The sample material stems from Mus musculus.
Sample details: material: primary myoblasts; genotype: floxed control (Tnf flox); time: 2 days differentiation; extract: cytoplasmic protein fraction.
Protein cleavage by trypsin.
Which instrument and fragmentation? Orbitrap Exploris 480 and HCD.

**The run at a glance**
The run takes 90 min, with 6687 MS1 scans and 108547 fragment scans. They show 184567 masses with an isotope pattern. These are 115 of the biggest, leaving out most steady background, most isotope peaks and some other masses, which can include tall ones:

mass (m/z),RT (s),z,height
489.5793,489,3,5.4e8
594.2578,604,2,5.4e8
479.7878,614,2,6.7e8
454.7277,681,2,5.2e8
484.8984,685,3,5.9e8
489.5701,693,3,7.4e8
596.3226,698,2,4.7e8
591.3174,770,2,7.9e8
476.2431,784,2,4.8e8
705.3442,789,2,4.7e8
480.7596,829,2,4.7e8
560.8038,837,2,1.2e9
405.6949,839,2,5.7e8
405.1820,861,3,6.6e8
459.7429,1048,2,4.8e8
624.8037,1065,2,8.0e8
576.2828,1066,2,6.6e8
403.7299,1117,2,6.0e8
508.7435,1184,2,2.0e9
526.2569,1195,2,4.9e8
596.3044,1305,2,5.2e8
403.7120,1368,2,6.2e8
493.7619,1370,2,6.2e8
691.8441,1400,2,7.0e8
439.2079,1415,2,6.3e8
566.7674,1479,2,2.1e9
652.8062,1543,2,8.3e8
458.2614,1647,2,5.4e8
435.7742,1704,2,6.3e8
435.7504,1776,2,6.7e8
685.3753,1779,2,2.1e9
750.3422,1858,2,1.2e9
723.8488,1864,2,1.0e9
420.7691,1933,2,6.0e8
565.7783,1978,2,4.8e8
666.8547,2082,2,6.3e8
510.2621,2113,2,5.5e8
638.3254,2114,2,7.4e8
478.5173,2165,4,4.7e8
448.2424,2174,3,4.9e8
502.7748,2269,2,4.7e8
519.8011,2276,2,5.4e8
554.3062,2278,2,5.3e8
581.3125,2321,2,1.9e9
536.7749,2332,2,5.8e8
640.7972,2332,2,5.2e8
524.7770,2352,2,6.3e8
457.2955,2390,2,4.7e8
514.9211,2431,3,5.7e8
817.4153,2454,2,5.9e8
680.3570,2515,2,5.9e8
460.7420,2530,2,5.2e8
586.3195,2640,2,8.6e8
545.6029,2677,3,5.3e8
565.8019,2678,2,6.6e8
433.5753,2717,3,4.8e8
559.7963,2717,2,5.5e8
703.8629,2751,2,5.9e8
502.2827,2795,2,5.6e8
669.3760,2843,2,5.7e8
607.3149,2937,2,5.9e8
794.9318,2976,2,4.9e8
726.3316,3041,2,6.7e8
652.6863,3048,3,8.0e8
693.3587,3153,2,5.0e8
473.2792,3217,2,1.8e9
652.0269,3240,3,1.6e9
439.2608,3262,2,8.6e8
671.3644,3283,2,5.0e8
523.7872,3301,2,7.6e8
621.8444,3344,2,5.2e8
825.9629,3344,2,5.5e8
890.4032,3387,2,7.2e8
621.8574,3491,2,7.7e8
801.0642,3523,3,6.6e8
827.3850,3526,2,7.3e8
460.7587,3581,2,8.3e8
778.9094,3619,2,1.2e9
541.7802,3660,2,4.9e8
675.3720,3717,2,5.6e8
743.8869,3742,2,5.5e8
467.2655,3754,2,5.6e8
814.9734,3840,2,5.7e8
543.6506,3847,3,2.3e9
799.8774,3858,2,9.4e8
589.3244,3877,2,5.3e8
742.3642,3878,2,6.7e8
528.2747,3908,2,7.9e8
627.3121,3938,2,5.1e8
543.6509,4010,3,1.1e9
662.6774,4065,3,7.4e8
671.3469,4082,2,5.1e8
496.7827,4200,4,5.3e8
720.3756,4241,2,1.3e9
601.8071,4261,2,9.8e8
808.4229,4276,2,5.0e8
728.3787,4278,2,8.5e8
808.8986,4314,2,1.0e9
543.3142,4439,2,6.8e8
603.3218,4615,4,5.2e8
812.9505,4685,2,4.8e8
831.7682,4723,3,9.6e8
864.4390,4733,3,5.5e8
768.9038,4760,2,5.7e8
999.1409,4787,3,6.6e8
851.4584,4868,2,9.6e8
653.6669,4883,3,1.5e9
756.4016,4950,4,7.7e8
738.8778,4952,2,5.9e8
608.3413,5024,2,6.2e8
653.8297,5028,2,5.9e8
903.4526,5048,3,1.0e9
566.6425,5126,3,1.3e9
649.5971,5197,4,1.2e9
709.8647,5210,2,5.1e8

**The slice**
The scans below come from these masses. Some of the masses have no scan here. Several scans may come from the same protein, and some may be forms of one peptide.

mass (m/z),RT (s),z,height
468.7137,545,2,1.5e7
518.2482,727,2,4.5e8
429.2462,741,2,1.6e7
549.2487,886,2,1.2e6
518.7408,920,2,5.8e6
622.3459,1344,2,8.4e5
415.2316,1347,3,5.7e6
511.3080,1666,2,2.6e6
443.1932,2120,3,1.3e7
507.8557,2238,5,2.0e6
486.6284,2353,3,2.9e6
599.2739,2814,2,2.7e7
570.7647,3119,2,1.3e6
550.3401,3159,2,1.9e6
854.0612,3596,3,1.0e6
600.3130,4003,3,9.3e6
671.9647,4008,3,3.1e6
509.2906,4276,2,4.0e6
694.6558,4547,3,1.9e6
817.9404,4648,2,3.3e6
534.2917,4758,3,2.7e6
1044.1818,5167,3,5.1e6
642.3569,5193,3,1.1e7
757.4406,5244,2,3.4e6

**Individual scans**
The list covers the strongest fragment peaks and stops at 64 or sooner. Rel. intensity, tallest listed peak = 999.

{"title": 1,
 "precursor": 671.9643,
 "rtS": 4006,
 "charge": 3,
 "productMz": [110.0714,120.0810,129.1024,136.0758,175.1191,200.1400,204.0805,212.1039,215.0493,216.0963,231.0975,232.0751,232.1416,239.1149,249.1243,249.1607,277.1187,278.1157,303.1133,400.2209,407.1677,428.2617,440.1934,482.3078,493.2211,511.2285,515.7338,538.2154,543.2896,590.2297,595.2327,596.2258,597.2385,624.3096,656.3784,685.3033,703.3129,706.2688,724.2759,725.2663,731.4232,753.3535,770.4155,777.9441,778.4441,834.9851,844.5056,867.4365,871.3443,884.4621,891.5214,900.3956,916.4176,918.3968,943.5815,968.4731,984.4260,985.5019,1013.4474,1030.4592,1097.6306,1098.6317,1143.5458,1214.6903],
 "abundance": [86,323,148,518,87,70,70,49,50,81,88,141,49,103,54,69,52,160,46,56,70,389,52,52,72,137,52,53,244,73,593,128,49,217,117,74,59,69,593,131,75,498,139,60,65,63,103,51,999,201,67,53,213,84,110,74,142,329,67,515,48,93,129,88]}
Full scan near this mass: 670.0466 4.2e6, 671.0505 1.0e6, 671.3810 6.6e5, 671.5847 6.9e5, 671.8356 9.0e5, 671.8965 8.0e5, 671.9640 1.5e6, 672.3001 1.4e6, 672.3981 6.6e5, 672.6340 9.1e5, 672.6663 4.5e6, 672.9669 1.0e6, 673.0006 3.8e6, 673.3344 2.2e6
Peak assignments: y1 (175.1191), y3 (407.1677), y4 (538.2154), y5 (595.2327), y6 (724.2759), y7 (871.3443), y8 (984.4260), b2 (239.1149), b4 (440.1934), b5 (511.2285), b6 (624.3096), b7 (753.3535), b8 (916.4176), b9 (1030.4592), b9^2 (515.7338), b10 (1143.5458), y6-H2O (706.2688), b5-H2O (493.2211), int. FE-CO (249.1243), int. FE (277.1187), int. YN (278.1157), H immonium (110.0714), F immonium (120.0810), Y immonium (136.0758)
First choice: THNSALEYNIFEGMECR
Match confidence: 99%

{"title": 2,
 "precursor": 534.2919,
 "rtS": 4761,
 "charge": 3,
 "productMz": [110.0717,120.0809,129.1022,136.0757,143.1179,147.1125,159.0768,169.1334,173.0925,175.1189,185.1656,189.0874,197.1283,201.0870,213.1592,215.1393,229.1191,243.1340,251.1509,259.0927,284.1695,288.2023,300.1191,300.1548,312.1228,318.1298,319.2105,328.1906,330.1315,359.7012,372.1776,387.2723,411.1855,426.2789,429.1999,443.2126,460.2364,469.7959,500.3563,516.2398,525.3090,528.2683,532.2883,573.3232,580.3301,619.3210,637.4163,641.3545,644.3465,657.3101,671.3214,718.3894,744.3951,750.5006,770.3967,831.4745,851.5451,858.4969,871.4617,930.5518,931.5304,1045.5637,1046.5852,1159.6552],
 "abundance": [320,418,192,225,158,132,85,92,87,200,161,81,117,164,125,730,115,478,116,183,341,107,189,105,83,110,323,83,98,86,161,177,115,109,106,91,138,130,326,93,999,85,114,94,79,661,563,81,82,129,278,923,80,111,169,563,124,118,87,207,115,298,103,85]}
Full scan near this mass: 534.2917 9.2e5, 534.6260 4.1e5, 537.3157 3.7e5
Peak assignments: y1 (147.1125), y2 (284.1695), y4 (532.2883), y5 (619.3210), y6 (718.3894), y6^2 (359.7012), y7 (831.4745), y8 (930.5518), y9 (1045.5637), y13^2 (744.3951), b2 (243.1340), b3 (372.1776), b4 (443.2126), b6 (671.3214), b7 (770.3967), y1-H2O (129.1022), a2 (215.1393), int. EA-CO (173.0925), int. VI-CO (185.1656), int. ST (189.0874), int. EA (201.0870), int. VI (213.1592), int. LD (229.1191), int. EE (259.0927), int. ALD (300.1548), int. EEA (330.1315), int. EALD (429.1999), H immonium (110.0717), F immonium (120.0809)
First choice: LEEALDVIVSTFHK
Match confidence: 99%

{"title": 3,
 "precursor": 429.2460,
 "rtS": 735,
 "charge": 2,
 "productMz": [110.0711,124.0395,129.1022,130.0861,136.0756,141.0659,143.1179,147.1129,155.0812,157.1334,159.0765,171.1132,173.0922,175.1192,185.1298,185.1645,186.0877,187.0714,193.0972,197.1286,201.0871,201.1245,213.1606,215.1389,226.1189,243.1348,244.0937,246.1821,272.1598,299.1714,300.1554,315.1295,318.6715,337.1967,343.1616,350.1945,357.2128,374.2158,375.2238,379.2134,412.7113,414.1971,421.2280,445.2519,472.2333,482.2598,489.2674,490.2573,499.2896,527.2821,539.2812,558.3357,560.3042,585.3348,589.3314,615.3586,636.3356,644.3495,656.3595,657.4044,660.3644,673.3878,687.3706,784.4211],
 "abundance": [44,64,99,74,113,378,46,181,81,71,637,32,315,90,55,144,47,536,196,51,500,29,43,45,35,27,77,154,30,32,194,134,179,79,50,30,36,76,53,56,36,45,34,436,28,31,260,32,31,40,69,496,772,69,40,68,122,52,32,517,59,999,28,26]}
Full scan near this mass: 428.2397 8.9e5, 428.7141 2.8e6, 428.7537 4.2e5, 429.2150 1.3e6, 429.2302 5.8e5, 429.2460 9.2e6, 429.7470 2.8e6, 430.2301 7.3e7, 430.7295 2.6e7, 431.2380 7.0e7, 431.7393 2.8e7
Peak assignments: y1 (175.1192), y3 (374.2158), y4 (445.2519), y5 (558.3357), y6 (657.4044), b2 (201.0871), b3 (300.1554), a2 (173.0922), a3 (272.1598)
First choice: AEVIAQAR
Match confidence: 98%

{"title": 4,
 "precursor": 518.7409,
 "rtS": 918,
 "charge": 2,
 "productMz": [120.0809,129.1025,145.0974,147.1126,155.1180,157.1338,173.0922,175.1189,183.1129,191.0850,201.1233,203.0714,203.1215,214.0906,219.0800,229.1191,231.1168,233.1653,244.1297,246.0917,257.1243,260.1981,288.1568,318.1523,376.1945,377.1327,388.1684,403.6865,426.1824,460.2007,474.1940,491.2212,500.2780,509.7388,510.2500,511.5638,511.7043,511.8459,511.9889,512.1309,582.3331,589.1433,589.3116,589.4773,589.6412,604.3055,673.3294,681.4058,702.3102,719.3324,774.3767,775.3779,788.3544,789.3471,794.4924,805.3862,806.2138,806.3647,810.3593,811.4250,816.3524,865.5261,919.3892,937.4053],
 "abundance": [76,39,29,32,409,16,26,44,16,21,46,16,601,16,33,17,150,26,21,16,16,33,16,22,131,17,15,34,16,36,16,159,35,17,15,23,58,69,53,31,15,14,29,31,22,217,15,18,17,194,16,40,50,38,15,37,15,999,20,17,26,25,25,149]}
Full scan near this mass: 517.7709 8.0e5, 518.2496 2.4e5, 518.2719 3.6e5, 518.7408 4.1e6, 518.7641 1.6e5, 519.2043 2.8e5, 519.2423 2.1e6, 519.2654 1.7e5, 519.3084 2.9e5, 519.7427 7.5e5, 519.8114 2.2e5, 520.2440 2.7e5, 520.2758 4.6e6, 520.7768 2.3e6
Peak assignments: y1 (175.1189), y3 (376.1945), y4 (491.2212), y5 (604.3055), y6 (719.3324), y7 (806.3647), y7^2 (403.6865), y8 (937.4053), b2 (231.1168), b3 (318.1523), y4-NH3 (474.1940), y6-NH3 (702.3102), y7-H2O (788.3544), y8-H2O (919.3892), y8-H2O^2 (460.2007), a2 (203.1215), precursor-H2O^2 (509.7388), int. MS-CO (191.0850), int. N[Deamidated]L-CO (201.1233), int. MS (219.0800), int. N[Deamidated]L (229.1191)
First choice: VMSN[Deamidated]LDSNR
Match confidence: 99%

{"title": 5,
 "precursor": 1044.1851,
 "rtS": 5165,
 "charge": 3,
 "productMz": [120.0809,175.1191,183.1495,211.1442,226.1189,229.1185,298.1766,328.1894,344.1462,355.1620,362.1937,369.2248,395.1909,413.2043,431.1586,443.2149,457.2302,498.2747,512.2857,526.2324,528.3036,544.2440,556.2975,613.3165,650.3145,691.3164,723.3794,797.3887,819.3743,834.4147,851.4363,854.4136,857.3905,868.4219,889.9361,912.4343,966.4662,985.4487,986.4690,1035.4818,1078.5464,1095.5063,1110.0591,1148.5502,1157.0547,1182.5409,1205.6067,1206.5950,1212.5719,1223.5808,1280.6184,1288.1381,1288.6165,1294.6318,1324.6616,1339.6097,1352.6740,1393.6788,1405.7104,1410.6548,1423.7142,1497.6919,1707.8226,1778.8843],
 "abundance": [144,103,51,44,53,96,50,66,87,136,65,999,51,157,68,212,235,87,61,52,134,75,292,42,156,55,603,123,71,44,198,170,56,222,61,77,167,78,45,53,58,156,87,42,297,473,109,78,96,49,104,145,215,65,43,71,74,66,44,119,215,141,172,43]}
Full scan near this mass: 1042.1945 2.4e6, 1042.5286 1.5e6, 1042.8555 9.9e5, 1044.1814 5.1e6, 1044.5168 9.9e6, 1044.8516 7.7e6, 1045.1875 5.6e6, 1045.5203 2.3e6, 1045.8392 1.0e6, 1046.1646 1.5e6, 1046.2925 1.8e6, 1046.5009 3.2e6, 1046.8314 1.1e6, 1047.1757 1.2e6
Peak assignments: y1 (175.1191), y3 (369.2248), y6 (723.3794), y6^2 (362.1937), y7 (851.4363), y8 (966.4662), y9 (1095.5063), y10 (1182.5409), y12 (1410.6548), y13 (1497.6919), y15 (1707.8226), y15^2 (854.4136), y16^2 (889.9361), y20^2 (1110.0591), b2 (229.1185), b4 (457.2302), b5 (556.2975), b9 (912.4343), b12 (1205.6067), b13 (1352.6740), b14 (1423.7142), y7-NH3 (834.4147), b14-H2O (1405.7104), a5 (528.3036), int. PL-CO (183.1495), int. PL (211.1442), int. QP (226.1189), int. PLS (298.1766), int. LDV (328.1894), int. DLD (344.1462), int. PQE (355.1620), int. PLSD (413.2043), int. DLDV (443.2149), int. PPVFA (512.2857), int. PLSDIS (613.3165), F immonium (120.0809)
First choice: LDLDVPDSGPPVFAPLSDISEDQPQEPPR
Match confidence: 99%

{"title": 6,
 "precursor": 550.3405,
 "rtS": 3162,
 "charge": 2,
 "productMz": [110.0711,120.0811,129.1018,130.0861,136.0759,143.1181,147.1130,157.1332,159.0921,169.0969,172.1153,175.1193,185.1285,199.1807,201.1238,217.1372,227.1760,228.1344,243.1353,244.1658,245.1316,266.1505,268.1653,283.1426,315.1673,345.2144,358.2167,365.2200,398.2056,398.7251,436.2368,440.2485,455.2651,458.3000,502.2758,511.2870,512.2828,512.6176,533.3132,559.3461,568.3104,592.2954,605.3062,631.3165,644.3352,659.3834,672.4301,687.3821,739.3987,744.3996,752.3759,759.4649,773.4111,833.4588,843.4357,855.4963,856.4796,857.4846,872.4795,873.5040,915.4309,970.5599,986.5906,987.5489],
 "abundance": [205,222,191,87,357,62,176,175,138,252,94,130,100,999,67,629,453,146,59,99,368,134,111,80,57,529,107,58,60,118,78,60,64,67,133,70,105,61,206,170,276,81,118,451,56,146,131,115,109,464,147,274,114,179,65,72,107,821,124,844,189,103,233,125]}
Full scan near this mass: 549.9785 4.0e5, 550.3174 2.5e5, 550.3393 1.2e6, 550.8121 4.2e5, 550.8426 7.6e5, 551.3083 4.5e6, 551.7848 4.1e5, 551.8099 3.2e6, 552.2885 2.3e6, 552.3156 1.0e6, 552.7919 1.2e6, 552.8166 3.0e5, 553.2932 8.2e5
Peak assignments: y1 (147.1130), y3 (345.2144), y4 (458.3000), y5 (559.3461), y6 (672.4301), y7 (759.4649), y8 (873.5040), y9 (986.5906), b2 (227.1760), y1-H2O (129.1018), y1-NH3 (130.0861), y8-H2O (855.4963), y8-NH3 (856.4796), a2 (199.1807), int. LNS (315.1673)
First choice: ILNSLTLPTK
Match confidence: 99%

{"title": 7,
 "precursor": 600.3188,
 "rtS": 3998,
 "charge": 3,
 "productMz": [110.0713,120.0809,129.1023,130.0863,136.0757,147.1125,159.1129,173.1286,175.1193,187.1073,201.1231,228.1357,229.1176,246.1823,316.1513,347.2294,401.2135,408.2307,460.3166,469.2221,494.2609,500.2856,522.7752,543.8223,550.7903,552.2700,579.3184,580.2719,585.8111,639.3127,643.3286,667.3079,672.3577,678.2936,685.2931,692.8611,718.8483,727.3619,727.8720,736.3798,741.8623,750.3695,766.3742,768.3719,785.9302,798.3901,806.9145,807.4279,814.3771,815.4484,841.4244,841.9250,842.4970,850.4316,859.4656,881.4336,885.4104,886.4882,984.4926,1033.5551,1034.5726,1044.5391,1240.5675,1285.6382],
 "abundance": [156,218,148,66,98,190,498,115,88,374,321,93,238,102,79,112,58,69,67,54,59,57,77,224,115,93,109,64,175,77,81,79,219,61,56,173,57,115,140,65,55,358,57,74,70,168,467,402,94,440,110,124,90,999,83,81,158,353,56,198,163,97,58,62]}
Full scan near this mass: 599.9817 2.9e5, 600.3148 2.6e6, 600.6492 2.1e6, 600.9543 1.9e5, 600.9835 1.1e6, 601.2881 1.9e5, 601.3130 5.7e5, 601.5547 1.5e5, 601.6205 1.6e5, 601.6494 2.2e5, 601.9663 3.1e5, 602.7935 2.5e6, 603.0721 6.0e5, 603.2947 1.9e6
Peak assignments: y1 (175.1193), y3 (401.2135), y8 (859.4656), y10 (1044.5391), y10^2 (522.7752), y11^2 (579.3184), y12^2 (672.3577), y13^2 (736.3798), y14^2 (785.9302), b2 (229.1176), y13-NH3^2 (727.8720), a2 (201.1231)
First choice: DIVQWLNASSGVKPER
Match confidence: 95%
Likely co-fragmented peptide: VSLDVNHFAPEELTVK [z=3] - y1 (147.1125), b2 (187.1073), y2 (246.1823), y3 (347.2294), y4 (460.3166), y7 (815.4484), y8 (886.4882), y9 (1033.5551)

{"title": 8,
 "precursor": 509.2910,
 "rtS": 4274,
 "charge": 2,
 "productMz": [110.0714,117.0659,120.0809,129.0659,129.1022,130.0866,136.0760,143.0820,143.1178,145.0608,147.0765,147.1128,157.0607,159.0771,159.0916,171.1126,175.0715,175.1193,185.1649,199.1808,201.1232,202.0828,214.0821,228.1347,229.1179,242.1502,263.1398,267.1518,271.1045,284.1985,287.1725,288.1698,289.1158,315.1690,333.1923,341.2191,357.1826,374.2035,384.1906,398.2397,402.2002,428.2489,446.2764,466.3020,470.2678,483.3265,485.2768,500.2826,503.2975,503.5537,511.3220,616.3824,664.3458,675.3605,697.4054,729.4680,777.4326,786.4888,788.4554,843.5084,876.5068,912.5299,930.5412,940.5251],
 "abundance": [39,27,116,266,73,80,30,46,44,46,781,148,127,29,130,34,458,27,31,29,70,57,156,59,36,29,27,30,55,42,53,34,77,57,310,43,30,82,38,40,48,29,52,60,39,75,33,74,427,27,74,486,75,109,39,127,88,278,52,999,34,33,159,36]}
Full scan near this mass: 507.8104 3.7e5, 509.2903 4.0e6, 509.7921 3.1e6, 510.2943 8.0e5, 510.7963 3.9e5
Peak assignments: y1 (147.1128), y2 (333.1923), y3 (446.2764), y4 (503.2975), y5 (616.3824), y6 (729.4680), y7 (786.4888), y8 (843.5084), y9 (930.5412), b2 (175.0715), b4 (289.1158), b5 (402.2002), y1-H2O (129.1022), y1-NH3 (130.0866), y9-H2O (912.5299), b2-H2O (157.0607), b3-H2O (214.0821), b4-H2O (271.1045), b5-H2O (384.1906), a2 (147.0765), a5 (374.2035), precursor-H2O^2 (500.2826), int. SG-CO (117.0659), int. GL-CO (143.1178), int. SG (145.0608), int. GL (171.1126), int. SGG (202.0828), int. GGL (228.1347), int. GLL (284.1985), int. SGGL (315.1690), int. GGLL (341.2191), W immonium (159.0916)
First choice: SSGGLLGLWK
Match confidence: 99%

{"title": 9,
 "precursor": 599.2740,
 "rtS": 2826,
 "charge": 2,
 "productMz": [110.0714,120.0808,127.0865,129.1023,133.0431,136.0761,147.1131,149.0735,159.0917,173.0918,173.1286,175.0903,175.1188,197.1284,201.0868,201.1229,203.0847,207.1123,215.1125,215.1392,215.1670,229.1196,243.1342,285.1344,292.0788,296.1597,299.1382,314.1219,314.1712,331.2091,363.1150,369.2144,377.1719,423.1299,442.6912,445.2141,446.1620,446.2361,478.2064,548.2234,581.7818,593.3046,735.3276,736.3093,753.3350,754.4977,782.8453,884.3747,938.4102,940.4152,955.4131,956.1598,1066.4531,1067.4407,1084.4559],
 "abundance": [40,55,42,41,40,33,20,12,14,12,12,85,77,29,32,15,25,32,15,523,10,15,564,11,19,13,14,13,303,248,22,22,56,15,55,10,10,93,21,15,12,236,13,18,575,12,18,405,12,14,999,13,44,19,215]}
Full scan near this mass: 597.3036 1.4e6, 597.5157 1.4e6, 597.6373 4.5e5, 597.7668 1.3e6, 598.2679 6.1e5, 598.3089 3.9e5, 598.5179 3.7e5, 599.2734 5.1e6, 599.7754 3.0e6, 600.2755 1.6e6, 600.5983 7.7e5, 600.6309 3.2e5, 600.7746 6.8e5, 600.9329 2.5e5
Peak assignments: y1 (175.1188), y3 (331.2091), y4 (446.2361), y5 (593.3046), y6 (753.3350), y6^2 (377.1719), y7 (884.3747), y7^2 (442.6912), y8 (955.4131), y8^2 (478.2064), y9 (1084.4559), b2 (243.1342), b3 (314.1712), b4 (445.2141), y6-H2O (735.3276), y6-NH3 (736.3093), y9-H2O (1066.4531), b3-H2O (296.1597), a2 (215.1392), int. EA-CO (173.0918), int. AM-CO (175.0903), int. EA (201.0868), int. AM (203.0847), int. MC[Carbamidomethyl] (292.0788), int. AMC[Carbamidomethyl] (363.1150), F immonium (120.0808), C(cam) immonium (133.0431)
First choice: LEAMC[Carbamidomethyl]FDGVR
Match confidence: 99%

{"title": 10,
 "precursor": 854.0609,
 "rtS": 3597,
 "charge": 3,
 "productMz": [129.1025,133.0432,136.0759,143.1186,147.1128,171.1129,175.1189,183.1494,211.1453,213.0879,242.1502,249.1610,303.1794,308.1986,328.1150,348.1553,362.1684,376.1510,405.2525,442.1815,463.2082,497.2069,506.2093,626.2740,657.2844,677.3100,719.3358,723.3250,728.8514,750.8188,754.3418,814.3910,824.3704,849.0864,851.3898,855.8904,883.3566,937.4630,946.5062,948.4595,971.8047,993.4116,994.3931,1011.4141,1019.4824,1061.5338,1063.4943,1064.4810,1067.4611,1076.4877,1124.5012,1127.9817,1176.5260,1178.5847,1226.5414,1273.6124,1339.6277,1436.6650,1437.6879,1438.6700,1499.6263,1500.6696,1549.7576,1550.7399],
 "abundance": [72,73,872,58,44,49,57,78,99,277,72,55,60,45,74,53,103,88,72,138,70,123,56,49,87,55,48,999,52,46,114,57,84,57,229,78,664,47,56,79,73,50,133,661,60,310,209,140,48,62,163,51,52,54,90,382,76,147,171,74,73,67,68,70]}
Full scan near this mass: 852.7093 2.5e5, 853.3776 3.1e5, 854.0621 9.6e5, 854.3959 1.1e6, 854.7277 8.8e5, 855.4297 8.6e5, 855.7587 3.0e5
Peak assignments: y1 (175.1189), y2 (303.1794), y3 (463.2082), y4 (626.2740), y5 (723.3250), y5^2 (362.1684), y6 (883.3566), y6^2 (442.1815), y7 (1011.4141), y7^2 (506.2093), y8 (1124.5012), y11 (1499.6263), b2 (211.1453), b3 (308.1986), b4 (405.2525), b9 (946.5062), b10 (1061.5338), b12 (1273.6124), b13 (1436.6650), b14 (1549.7576), y7-NH3 (994.3931), a2 (183.1494), int. DP (213.0879), int. IQ (242.1502), int. DPD (328.1150), int. PSY (348.1553), int. YDP (376.1510), int. PPPSYD (657.2844), C(cam) immonium (133.0432), Y immonium (136.0759)
First choice: LPPPPPPSYDPDYIQC[Carbamidomethyl]PYC[Carbamidomethyl]QR
Match confidence: 99%

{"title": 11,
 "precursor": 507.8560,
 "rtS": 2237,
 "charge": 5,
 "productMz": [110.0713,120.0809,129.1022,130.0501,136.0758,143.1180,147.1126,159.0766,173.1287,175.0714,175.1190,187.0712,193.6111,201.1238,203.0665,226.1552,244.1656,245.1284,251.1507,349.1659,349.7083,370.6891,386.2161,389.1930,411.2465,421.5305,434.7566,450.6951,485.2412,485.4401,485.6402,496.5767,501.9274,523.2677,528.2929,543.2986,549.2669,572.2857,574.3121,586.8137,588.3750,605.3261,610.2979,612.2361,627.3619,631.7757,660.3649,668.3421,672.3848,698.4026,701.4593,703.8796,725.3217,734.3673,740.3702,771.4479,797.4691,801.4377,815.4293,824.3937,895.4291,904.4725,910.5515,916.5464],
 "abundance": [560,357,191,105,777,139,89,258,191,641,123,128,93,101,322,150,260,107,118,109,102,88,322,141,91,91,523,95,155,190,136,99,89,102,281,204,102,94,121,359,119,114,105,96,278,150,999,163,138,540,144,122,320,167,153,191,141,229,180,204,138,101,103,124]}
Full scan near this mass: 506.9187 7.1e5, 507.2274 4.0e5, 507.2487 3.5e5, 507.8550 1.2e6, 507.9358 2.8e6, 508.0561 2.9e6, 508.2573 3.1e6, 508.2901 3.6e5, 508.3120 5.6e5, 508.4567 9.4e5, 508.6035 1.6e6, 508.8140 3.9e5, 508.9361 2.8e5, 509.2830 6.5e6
Peak assignments: y1 (175.1190), y3 (386.2161), y3^2 (193.6111), y4 (523.2677), y5 (610.2979), y10^3 (421.5305), y12^3 (496.5767), y14^3 (549.2669), y20^5 (485.2412), b2 (251.1507), b6^2 (389.1930), H immonium (110.0713), F immonium (120.0809), y20^5 isotope (485.4401), y20^5 2nd isotope (485.6402)
First choice: LHNFHQLSAPKPC[Carbamidomethyl]FTFSHPNR
Match confidence: 90%
Likely co-fragmented peptide: DSGGSHALVAVFHPK [z=3] - y1 (147.1126), b2 (203.0665), y2 (244.1656), y4 (528.2929), b7 (612.2361), y5 (627.3619), y6 (698.4026), b8 (725.3217), y7 (797.4691), b9 (824.3937), b10 (895.4291), y8 (910.5515)

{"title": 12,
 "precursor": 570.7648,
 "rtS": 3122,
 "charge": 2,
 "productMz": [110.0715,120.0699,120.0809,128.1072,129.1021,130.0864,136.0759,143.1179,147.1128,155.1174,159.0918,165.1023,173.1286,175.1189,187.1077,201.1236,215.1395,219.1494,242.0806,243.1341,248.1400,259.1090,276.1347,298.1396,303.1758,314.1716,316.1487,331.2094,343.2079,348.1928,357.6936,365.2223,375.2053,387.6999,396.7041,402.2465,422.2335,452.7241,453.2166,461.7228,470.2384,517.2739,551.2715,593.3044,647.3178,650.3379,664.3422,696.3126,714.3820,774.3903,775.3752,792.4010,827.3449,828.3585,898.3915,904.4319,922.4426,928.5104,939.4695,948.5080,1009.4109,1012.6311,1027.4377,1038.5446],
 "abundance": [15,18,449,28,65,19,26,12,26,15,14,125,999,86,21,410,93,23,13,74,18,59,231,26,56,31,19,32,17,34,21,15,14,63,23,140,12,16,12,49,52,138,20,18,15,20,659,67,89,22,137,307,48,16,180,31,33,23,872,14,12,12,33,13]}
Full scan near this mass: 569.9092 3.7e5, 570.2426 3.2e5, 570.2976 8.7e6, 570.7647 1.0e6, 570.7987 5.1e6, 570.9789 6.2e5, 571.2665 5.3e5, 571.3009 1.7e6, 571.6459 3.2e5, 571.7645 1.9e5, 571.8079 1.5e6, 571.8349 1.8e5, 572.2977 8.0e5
Relative to scan 9, this peptide measures about 57.02 Da lighter. Shared peaks include scan 9's b2, b3, y1, y3 and y5. Shifted by that mass: that scan's y6 to 696.3126, y8 to 898.3915, y9 to 1027.4377.
Peak assignments: y1 (175.1189), y3 (331.2094), y5 (593.3044), y6 (696.3126), y8 (898.3915), y9 (1027.4377), b2 (243.1341), b3 (314.1716), a2 (215.1395), F immonium (120.0809)
First choice: LEAMCFDGVR
Match confidence: 90%

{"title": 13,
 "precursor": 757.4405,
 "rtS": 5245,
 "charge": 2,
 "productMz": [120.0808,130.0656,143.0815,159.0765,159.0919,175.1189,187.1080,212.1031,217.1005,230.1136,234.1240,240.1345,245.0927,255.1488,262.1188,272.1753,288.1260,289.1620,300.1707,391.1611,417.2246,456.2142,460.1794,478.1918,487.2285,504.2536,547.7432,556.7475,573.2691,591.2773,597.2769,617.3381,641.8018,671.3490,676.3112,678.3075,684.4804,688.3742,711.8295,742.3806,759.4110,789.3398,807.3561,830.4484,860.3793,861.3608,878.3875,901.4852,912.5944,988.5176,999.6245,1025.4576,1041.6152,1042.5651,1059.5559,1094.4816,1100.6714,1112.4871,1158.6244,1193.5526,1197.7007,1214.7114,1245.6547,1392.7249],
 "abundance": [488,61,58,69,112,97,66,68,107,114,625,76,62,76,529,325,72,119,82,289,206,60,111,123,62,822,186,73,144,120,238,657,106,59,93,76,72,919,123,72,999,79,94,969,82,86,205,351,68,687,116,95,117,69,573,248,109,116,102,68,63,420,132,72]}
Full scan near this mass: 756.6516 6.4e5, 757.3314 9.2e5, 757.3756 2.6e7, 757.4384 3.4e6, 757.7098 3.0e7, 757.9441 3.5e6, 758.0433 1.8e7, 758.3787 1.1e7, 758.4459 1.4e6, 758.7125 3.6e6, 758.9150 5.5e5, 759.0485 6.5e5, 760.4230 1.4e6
Peak assignments: y1 (175.1189), y6 (684.4804), y8 (912.5944), y9 (999.6245), y10 (1100.6714), y11 (1214.7114), b2 (300.1707), y11-NH3 (1197.7007), a2 (272.1753), W immonium (159.0919)
First choice: WINTSDIILIGLR
Match confidence: 75%
Lower-ranked matches: other [25%]

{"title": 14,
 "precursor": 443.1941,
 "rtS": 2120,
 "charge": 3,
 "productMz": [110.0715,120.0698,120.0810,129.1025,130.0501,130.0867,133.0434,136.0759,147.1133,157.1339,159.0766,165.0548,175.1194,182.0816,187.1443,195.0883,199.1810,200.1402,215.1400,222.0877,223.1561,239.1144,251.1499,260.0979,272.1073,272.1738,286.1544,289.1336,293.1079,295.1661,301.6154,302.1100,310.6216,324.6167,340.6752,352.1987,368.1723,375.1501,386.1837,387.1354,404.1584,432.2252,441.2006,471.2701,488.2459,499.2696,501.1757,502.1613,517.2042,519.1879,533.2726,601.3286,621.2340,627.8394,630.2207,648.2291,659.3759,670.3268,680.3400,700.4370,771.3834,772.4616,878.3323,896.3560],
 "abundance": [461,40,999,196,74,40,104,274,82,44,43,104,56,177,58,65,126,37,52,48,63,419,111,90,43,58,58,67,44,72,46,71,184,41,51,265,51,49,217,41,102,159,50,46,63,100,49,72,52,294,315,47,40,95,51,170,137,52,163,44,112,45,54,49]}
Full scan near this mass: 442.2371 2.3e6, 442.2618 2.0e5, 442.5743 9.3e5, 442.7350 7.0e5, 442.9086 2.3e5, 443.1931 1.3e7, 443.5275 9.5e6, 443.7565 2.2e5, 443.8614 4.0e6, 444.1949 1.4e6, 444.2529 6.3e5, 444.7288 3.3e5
Peak assignments: none
First choice: no peptide assigned

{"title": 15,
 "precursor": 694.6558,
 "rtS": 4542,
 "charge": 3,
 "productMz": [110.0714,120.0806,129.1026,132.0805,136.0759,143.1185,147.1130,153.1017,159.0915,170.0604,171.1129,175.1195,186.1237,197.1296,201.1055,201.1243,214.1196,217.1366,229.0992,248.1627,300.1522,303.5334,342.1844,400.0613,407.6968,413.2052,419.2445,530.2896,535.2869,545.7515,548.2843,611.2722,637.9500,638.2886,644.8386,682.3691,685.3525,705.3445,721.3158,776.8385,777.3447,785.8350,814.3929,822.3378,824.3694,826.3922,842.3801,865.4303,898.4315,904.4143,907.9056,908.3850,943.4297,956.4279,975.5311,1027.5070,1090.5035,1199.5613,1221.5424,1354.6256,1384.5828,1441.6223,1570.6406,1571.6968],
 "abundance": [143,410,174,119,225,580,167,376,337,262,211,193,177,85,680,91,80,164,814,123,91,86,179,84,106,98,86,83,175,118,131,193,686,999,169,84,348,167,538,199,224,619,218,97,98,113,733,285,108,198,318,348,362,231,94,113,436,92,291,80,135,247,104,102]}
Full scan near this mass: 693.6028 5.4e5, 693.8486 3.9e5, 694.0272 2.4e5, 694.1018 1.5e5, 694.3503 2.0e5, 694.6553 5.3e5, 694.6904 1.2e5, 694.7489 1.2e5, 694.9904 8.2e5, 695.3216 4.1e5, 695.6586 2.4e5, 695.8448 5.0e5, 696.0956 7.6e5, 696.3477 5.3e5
Peak assignments: y1 (175.1195), y3 (419.2445), y4 (548.2843), y5 (685.3525), y6 (814.3929), y6^2 (407.6968), y7 (943.4297), y8 (1090.5035), y8^2 (545.7515), y9 (1221.5424), y9^2 (611.2722), y10 (1384.5828), y11 (1441.6223), y11^2 (721.3158), y12^2 (785.8350), y13^2 (842.3801), y14^2 (907.9056), y15^2 (956.4279), y15^3 (637.9500), b2 (171.1129), y12-H2O^2 (776.8385), b2-H2O (153.1017), a2 (143.1185), int. VP (197.1296), int. PM-CO (201.1055), int. PM (229.0992), int. PMI (342.1844), H immonium (110.0714), F immonium (120.0806), Y immonium (136.0759), y15^3 isotope (638.2886), y12-H2O^2 isotope (777.3447)
First choice: AVPMIEGYMFEEHEMIR
Match confidence: 99%

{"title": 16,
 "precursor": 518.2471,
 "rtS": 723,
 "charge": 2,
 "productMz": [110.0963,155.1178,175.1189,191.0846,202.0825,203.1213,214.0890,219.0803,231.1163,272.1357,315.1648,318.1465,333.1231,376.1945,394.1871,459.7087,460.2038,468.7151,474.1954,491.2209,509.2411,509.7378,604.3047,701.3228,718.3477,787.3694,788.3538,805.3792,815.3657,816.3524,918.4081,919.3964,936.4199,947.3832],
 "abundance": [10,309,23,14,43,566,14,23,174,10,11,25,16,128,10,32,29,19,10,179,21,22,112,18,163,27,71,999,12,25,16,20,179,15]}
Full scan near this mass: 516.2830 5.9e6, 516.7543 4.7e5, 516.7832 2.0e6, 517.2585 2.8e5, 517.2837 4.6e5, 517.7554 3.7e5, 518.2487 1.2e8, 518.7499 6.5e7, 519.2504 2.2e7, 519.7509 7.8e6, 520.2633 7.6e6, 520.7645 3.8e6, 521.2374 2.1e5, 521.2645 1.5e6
Compared with scan 4, the neutral mass is about 0.99 Da lighter. Shared peaks include that scan's b2, b3, y1, y3, y4 and y5. Moved by the same mass: scan 4's y6 to 718.3477, y7 to 805.3792, y8 to 936.4199.
Peak assignments: y1 (175.1189), y3 (376.1945), y4 (491.2209), y5 (604.3047), y6 (718.3477), y7 (805.3792), y8 (936.4199), y8^2 (468.7151), b2 (231.1163), b3 (318.1465), y2-NH3 (272.1357), y4-NH3 (474.1954), y6-NH3 (701.3228), y7-H2O (787.3694), y7-NH3 (788.3538), y7-H2O^2 (394.1871), y8-H2O (918.4081), y8-NH3 (919.3964), y8-H2O^2 (459.7087), y8-NH3^2 (460.2038), a2 (203.1213), precursor-H2O^2 (509.2411), precursor-NH3^2 (509.7378), int. MS-CO (191.0846), int. SN (202.0825), int. MS (219.0803), int. SNL (315.1648), int. MSN (333.1231)
First choice: VMSNLDSNR
Match confidence: 99%

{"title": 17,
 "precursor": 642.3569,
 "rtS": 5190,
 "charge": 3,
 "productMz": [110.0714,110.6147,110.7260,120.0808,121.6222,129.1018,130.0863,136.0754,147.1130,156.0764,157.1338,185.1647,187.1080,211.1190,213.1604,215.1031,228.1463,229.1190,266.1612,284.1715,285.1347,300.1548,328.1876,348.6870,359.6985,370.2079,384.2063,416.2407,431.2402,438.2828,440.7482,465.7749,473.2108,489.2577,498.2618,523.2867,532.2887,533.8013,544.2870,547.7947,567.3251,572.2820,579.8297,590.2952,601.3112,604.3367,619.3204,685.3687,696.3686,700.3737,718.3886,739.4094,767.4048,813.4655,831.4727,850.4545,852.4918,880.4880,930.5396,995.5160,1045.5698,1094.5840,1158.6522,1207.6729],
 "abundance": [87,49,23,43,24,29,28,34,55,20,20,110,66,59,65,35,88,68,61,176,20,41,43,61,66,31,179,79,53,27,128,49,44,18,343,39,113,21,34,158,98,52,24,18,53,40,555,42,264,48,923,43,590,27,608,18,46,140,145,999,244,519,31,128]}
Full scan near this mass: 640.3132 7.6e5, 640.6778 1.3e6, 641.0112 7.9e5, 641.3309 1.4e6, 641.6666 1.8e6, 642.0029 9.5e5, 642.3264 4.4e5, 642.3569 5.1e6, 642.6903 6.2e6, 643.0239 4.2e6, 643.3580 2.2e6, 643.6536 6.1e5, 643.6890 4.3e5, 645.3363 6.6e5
Relative to scan 2, this peptide measures about 324.19 Da heavier. The peaks in common include that scan's y2, y4, y5, y6, y6^2, y7, y8 and y9. Shifted by that mass: scan 2's b2 to 567.3251 (b5 here), b3 to 696.3686 (b6 here), b4 to 767.4048 (b7 here), b6 to 995.5160 (b9 here), b7 to 1094.5840 (b10 here).
Peak assignments: y1 (147.1130), y2 (284.1715), y3 (431.2402), y4 (532.2887), y5 (619.3204), y6 (718.3886), y6^2 (359.6985), y7 (831.4727), y7^2 (416.2407), y8 (930.5396), y8^2 (465.7749), y9 (1045.5698), y9^2 (523.2867), y10 (1158.6522), y10^2 (579.8297), b2 (228.1463), b4 (438.2828), b5 (567.3251), b6 (696.3686), b6^2 (348.6870), b7 (767.4048), b7^2 (384.2063), b8 (880.4880), b8^2 (440.7482), b9 (995.5160), b9^2 (498.2618), b10 (1094.5840), b10^2 (547.7947), b11 (1207.6729), b11^2 (604.3367), y1-H2O (129.1018), y1-NH3 (130.0863), y2-H2O (266.1612), y5-H2O (601.3112), y6-H2O (700.3737), y7-H2O (813.4655), b2-NH3 (211.1190), b9-H2O^2 (489.2577), a7 (739.4094), a8 (852.4918), int. VI-CO (185.1647), int. VS (187.1080), int. VI (213.1604), int. DV (215.1031), int. LD (229.1190), int. FH (285.1347), int. ALD (300.1548), int. LDV (328.1876), int. STFH (473.2108), H immonium (110.0714), F immonium (120.0808)
First choice: ARPLEEALDVIVSTFHK
Match confidence: 99%

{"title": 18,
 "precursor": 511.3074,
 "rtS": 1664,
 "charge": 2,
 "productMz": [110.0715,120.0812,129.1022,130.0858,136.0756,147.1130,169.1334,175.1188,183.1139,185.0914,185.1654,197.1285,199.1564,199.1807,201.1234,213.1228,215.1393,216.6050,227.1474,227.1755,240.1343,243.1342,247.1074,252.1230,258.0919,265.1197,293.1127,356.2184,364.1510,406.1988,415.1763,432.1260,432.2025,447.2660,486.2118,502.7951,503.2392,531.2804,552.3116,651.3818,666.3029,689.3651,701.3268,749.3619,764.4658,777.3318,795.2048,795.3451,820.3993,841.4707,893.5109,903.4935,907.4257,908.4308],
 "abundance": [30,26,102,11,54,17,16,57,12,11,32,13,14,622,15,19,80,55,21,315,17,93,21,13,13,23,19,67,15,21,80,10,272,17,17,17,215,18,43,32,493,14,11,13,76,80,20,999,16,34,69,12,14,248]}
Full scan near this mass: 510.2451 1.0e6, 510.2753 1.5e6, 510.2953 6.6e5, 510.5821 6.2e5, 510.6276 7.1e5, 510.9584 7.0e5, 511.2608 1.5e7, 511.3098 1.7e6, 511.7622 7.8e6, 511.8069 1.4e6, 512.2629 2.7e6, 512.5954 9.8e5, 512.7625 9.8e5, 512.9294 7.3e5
Peak assignments: y1 (175.1188), y4 (552.3116), y5 (651.3818), y6 (764.4658), y7 (893.5109), b2-H2O (240.1343), precursor-NH3^2 (502.7951), Y immonium (136.0756)
First choice: KELVTLYR
Match confidence: 90%
Likely co-fragmented peptide: ILEYAPC[Carbamidomethyl]R [z=2] - b2 (227.1755), b3 (356.2184), y3 (432.2025), y4 (503.2392), y5 (666.3029), y6 (795.3451), y7 (908.4308)

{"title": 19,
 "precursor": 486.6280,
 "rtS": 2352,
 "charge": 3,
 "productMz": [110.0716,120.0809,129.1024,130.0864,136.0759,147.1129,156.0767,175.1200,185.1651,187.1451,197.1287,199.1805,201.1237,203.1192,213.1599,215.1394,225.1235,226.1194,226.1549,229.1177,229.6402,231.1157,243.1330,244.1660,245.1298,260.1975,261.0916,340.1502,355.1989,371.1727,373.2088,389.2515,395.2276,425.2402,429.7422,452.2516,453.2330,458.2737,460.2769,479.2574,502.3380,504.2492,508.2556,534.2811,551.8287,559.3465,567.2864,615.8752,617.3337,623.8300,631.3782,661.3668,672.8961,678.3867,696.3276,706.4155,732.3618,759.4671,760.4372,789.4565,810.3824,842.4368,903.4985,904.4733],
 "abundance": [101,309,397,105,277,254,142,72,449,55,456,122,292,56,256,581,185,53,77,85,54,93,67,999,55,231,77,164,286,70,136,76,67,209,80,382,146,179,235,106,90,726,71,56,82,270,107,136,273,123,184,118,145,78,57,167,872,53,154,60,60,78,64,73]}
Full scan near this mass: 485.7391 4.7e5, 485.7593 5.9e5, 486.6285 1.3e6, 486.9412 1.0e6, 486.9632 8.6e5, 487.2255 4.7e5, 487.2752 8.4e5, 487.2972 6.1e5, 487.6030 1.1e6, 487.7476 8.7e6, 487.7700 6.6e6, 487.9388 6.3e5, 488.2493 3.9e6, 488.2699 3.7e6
Peak assignments: y1 (175.1200), y3 (389.2515), y4 (502.3380), y5 (631.3782), y6 (759.4671), y9^2 (551.8287), y10^2 (615.8752), y11^2 (672.8961)
First choice: LNKTELKELLTR
Match confidence: 90%

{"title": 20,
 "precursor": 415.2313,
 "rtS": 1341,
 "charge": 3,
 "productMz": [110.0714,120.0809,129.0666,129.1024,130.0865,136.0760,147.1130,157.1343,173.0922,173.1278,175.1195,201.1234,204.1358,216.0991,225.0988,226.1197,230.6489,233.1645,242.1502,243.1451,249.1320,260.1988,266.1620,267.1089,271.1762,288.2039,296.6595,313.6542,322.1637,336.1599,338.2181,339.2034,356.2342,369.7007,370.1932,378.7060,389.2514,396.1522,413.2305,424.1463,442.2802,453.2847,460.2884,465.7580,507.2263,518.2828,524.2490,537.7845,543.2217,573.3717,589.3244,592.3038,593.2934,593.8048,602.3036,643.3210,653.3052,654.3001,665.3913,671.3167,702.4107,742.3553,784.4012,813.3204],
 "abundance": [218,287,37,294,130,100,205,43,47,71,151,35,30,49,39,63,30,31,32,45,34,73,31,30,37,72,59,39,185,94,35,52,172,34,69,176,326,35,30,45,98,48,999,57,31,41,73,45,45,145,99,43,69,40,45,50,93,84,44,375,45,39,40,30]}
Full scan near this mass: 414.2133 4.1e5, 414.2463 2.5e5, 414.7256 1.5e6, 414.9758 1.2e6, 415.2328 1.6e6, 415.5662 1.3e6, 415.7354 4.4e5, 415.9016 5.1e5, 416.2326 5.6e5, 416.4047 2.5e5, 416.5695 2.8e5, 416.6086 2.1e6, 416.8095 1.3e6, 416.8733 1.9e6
Peak assignments: y1 (175.1195), y2 (288.2039), y3 (389.2514), y4 (460.2884), y4^2 (230.6489), y5 (573.3717), b2 (266.1620), b4 (524.2490), b5 (671.3167), b5^2 (336.1599), b6 (784.4012), y2-NH3 (271.1762), y4-H2O (442.2802), b2-NH3 (249.1320), b4-NH3 (507.2263), b5-H2O (653.3052), a5 (643.3210), int. AT (173.0922), int. HE (267.1089), int. HEE (396.1522), int. HEEF (543.2217), H immonium (110.0714), F immonium (120.0809)
First choice: KHEEFIATIR
Match confidence: 99%

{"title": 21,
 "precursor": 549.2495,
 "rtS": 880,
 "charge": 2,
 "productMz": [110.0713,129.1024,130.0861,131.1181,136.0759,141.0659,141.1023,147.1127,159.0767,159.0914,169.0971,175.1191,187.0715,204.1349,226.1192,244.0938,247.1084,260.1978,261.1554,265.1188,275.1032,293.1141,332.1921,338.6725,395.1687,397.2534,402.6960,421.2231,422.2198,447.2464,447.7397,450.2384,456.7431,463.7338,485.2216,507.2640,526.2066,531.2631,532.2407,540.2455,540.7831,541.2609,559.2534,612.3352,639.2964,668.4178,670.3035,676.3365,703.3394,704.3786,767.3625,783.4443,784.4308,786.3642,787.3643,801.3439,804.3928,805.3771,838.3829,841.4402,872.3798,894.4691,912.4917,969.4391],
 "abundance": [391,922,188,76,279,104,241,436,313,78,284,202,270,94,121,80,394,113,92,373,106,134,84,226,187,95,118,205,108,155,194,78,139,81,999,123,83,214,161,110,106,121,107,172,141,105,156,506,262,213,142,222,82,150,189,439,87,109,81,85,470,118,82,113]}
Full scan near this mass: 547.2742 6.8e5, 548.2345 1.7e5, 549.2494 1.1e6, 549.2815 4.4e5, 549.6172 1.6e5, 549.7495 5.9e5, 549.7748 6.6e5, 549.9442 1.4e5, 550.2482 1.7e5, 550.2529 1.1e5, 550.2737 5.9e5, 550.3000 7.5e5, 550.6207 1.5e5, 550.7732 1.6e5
Peak assignments: y1 (147.1127), y6 (670.3035), y7 (801.3439), y8 (872.3798), y9 (969.4391), y9^2 (485.2216), b3 (226.1192), y1-H2O (129.1024), y1-NH3 (130.0861), y4-H2O (450.2384), precursor-H2O^2 (540.2455), Y immonium (136.0759)
First choice: GAPAMDSSYAK
Match confidence: 99%

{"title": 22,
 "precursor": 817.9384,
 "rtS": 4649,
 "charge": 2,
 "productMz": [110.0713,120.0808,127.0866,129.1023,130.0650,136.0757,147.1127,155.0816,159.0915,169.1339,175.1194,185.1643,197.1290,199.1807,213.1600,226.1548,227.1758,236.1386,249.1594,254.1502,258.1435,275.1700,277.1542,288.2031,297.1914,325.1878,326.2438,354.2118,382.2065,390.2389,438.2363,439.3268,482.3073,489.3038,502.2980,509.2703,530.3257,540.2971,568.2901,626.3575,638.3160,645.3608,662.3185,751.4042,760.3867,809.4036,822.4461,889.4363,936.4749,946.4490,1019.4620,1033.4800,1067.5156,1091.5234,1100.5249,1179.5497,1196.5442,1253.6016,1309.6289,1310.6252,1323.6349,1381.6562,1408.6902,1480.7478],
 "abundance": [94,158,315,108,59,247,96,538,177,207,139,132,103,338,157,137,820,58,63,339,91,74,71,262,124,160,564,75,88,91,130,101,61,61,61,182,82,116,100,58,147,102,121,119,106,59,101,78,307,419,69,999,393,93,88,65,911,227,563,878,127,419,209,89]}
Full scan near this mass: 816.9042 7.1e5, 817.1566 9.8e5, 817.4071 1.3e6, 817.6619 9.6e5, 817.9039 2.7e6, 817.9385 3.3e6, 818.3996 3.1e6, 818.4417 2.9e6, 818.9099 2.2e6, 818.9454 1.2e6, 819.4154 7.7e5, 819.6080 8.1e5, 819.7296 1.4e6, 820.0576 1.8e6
Peak assignments: y1 (175.1194), y2 (288.2031), y4 (530.3257), y5 (645.3608), y6 (760.3867), y8 (946.4490), y9 (1033.4800), y10 (1196.5442), y11 (1309.6289), y12 (1408.6902), b2 (227.1758), b3 (326.2438), b4 (439.3268), a2 (199.1807), int. LV-CO (185.1643), int. LV (213.1600), int. LY-CO (249.1594), int. LY (277.1542), int. LVLY (489.3038), Y immonium (136.0757), y11 isotope (1310.6252)
First choice: LLVLYSGEDDELLR
Match confidence: 99%

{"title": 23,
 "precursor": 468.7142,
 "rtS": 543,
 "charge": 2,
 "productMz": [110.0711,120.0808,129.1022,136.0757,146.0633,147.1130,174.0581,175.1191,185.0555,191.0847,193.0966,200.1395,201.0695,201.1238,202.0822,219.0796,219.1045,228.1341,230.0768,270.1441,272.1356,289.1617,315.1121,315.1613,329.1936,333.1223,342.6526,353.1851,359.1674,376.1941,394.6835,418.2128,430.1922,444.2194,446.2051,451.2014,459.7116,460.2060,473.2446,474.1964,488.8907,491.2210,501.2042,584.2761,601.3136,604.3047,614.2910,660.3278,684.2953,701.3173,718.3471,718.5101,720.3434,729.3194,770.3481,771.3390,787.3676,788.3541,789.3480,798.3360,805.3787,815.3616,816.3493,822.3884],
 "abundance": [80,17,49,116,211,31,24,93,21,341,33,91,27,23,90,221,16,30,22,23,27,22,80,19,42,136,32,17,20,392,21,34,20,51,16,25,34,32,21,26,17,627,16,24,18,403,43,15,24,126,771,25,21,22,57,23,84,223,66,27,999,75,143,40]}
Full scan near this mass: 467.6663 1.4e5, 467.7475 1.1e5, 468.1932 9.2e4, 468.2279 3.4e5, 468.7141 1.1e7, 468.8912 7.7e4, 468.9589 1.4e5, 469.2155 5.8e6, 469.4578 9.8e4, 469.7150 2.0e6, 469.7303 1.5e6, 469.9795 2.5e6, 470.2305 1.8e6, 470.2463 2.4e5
Compared with scan 16, the neutral mass is about 99.07 Da lighter. Shared peaks include that scan's y1, y3, y4, y5, y6 and y7. Shifted by that mass: that scan's b3 to 219.0796 (b2 here).
Peak assignments: y1 (175.1191), y2 (289.1617), y3 (376.1941), y4 (491.2210), y5 (604.3047), y6 (718.3471), y7 (805.3787), b2 (219.0796), b3 (333.1223), b4 (446.2051), y2-NH3 (272.1356), y3-NH3 (359.1674), y4-NH3 (474.1964), y6-NH3 (701.3173), y7-H2O (787.3676), y7-NH3 (788.3541), y7-NH3^2 (394.6835), b2-H2O (201.0695), b3-H2O (315.1121), a2 (191.0847), a4 (418.2128), precursor-H2O^2 (459.7116), int. NL-CO (200.1395), int. SN (202.0822), int. NL (228.1341), int. SNLD (430.1922)
First choice: MSNLDSNR
Match confidence: 99%

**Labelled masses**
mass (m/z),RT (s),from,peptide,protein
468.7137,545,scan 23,MSNLDSNR,S100a4
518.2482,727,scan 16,VMSNLDSNR,S100a4
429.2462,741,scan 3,AEVIAQAR,Dpysl2
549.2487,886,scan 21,GAPAMDSSYAK,Mrtfa
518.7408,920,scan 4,VMSN[Deamidated]LDSNR,S100a4
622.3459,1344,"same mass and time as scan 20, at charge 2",KHEEFIATIR,Zc2hc1a
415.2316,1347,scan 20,KHEEFIATIR,Zc2hc1a
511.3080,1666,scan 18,KELVTLYR,Plekho2
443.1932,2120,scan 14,unknown,-
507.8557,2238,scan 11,LHNFHQLSAPKPC[Carbamidomethyl]FTFSHPNR,Prmt5
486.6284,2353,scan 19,LNKTELKELLTR,S100a4
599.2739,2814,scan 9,LEAMC[Carbamidomethyl]FDGVR,Eif1a
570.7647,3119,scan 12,LEAMCFDGVR,Eif1a
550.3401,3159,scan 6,ILNSLTLPTK,Rictor
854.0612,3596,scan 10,LPPPPPPSYDPDYIQC[Carbamidomethyl]PYC[Carbamidomethyl]QR,Zc2hc1a
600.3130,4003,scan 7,DIVQWLNASSGVKPER,Rictor
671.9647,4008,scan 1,THNSALEYNIFEGMECR,Dpysl2
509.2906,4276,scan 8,SSGGLLGLWK,Plekho2
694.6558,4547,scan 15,AVPMIEGYMFEEHEMIR,Unc45a
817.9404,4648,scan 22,LLVLYSGEDDELLR,Unc45a
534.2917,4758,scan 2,LEEALDVIVSTFHK,S100a4
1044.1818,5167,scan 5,LDLDVPDSGPPVFAPLSDISEDQPQEPPR,Plekho2
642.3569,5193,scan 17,ARPLEEALDVIVSTFHK,S100a4
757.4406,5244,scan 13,WINTSDIILIGLR (uncertain),"Eif1a, if the peptide is right"

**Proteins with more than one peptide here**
- Scans 1 and 3: 2 peptides of Dihydropyrimidinase-related protein 2 (Dpysl2, O08553). These scans cover residues 261-268 and 424-440 of its 572 residues.
- Scans 2, 4, 16, 17, 19 and 23: 5 peptides of Protein S100-A4 (S100a4, P07091). These scans cover residues 2-18, 29-40 and 58-66 of its 101 residues.
- Scans 5, 8 and 18: 3 peptides of Pleckstrin homology domain-containing family O member 2 (Plekho2, Q8K124). These scans cover residues 28-37, 174-202 and 484-491 of its 495 residues.
- Scans 6 and 7: 2 peptides of Rapamycin-insensitive companion of mTOR (Rictor, Q6QI06). These scans cover residues 629-644 and 1098-1107 of its 1708 residues.
- Scans 10 and 20: 2 peptides of Zinc finger C2HC domain-containing protein 1A (Zc2hc1a, Q8BJH1). These scans cover residues 83-92 and 107-127 of its 324 residues.
- Scans 15 and 22: 2 peptides of Protein unc-45 homolog A (Unc45a, Q99KD5). These scans cover residues 776-792 and 822-835 of its 944 residues.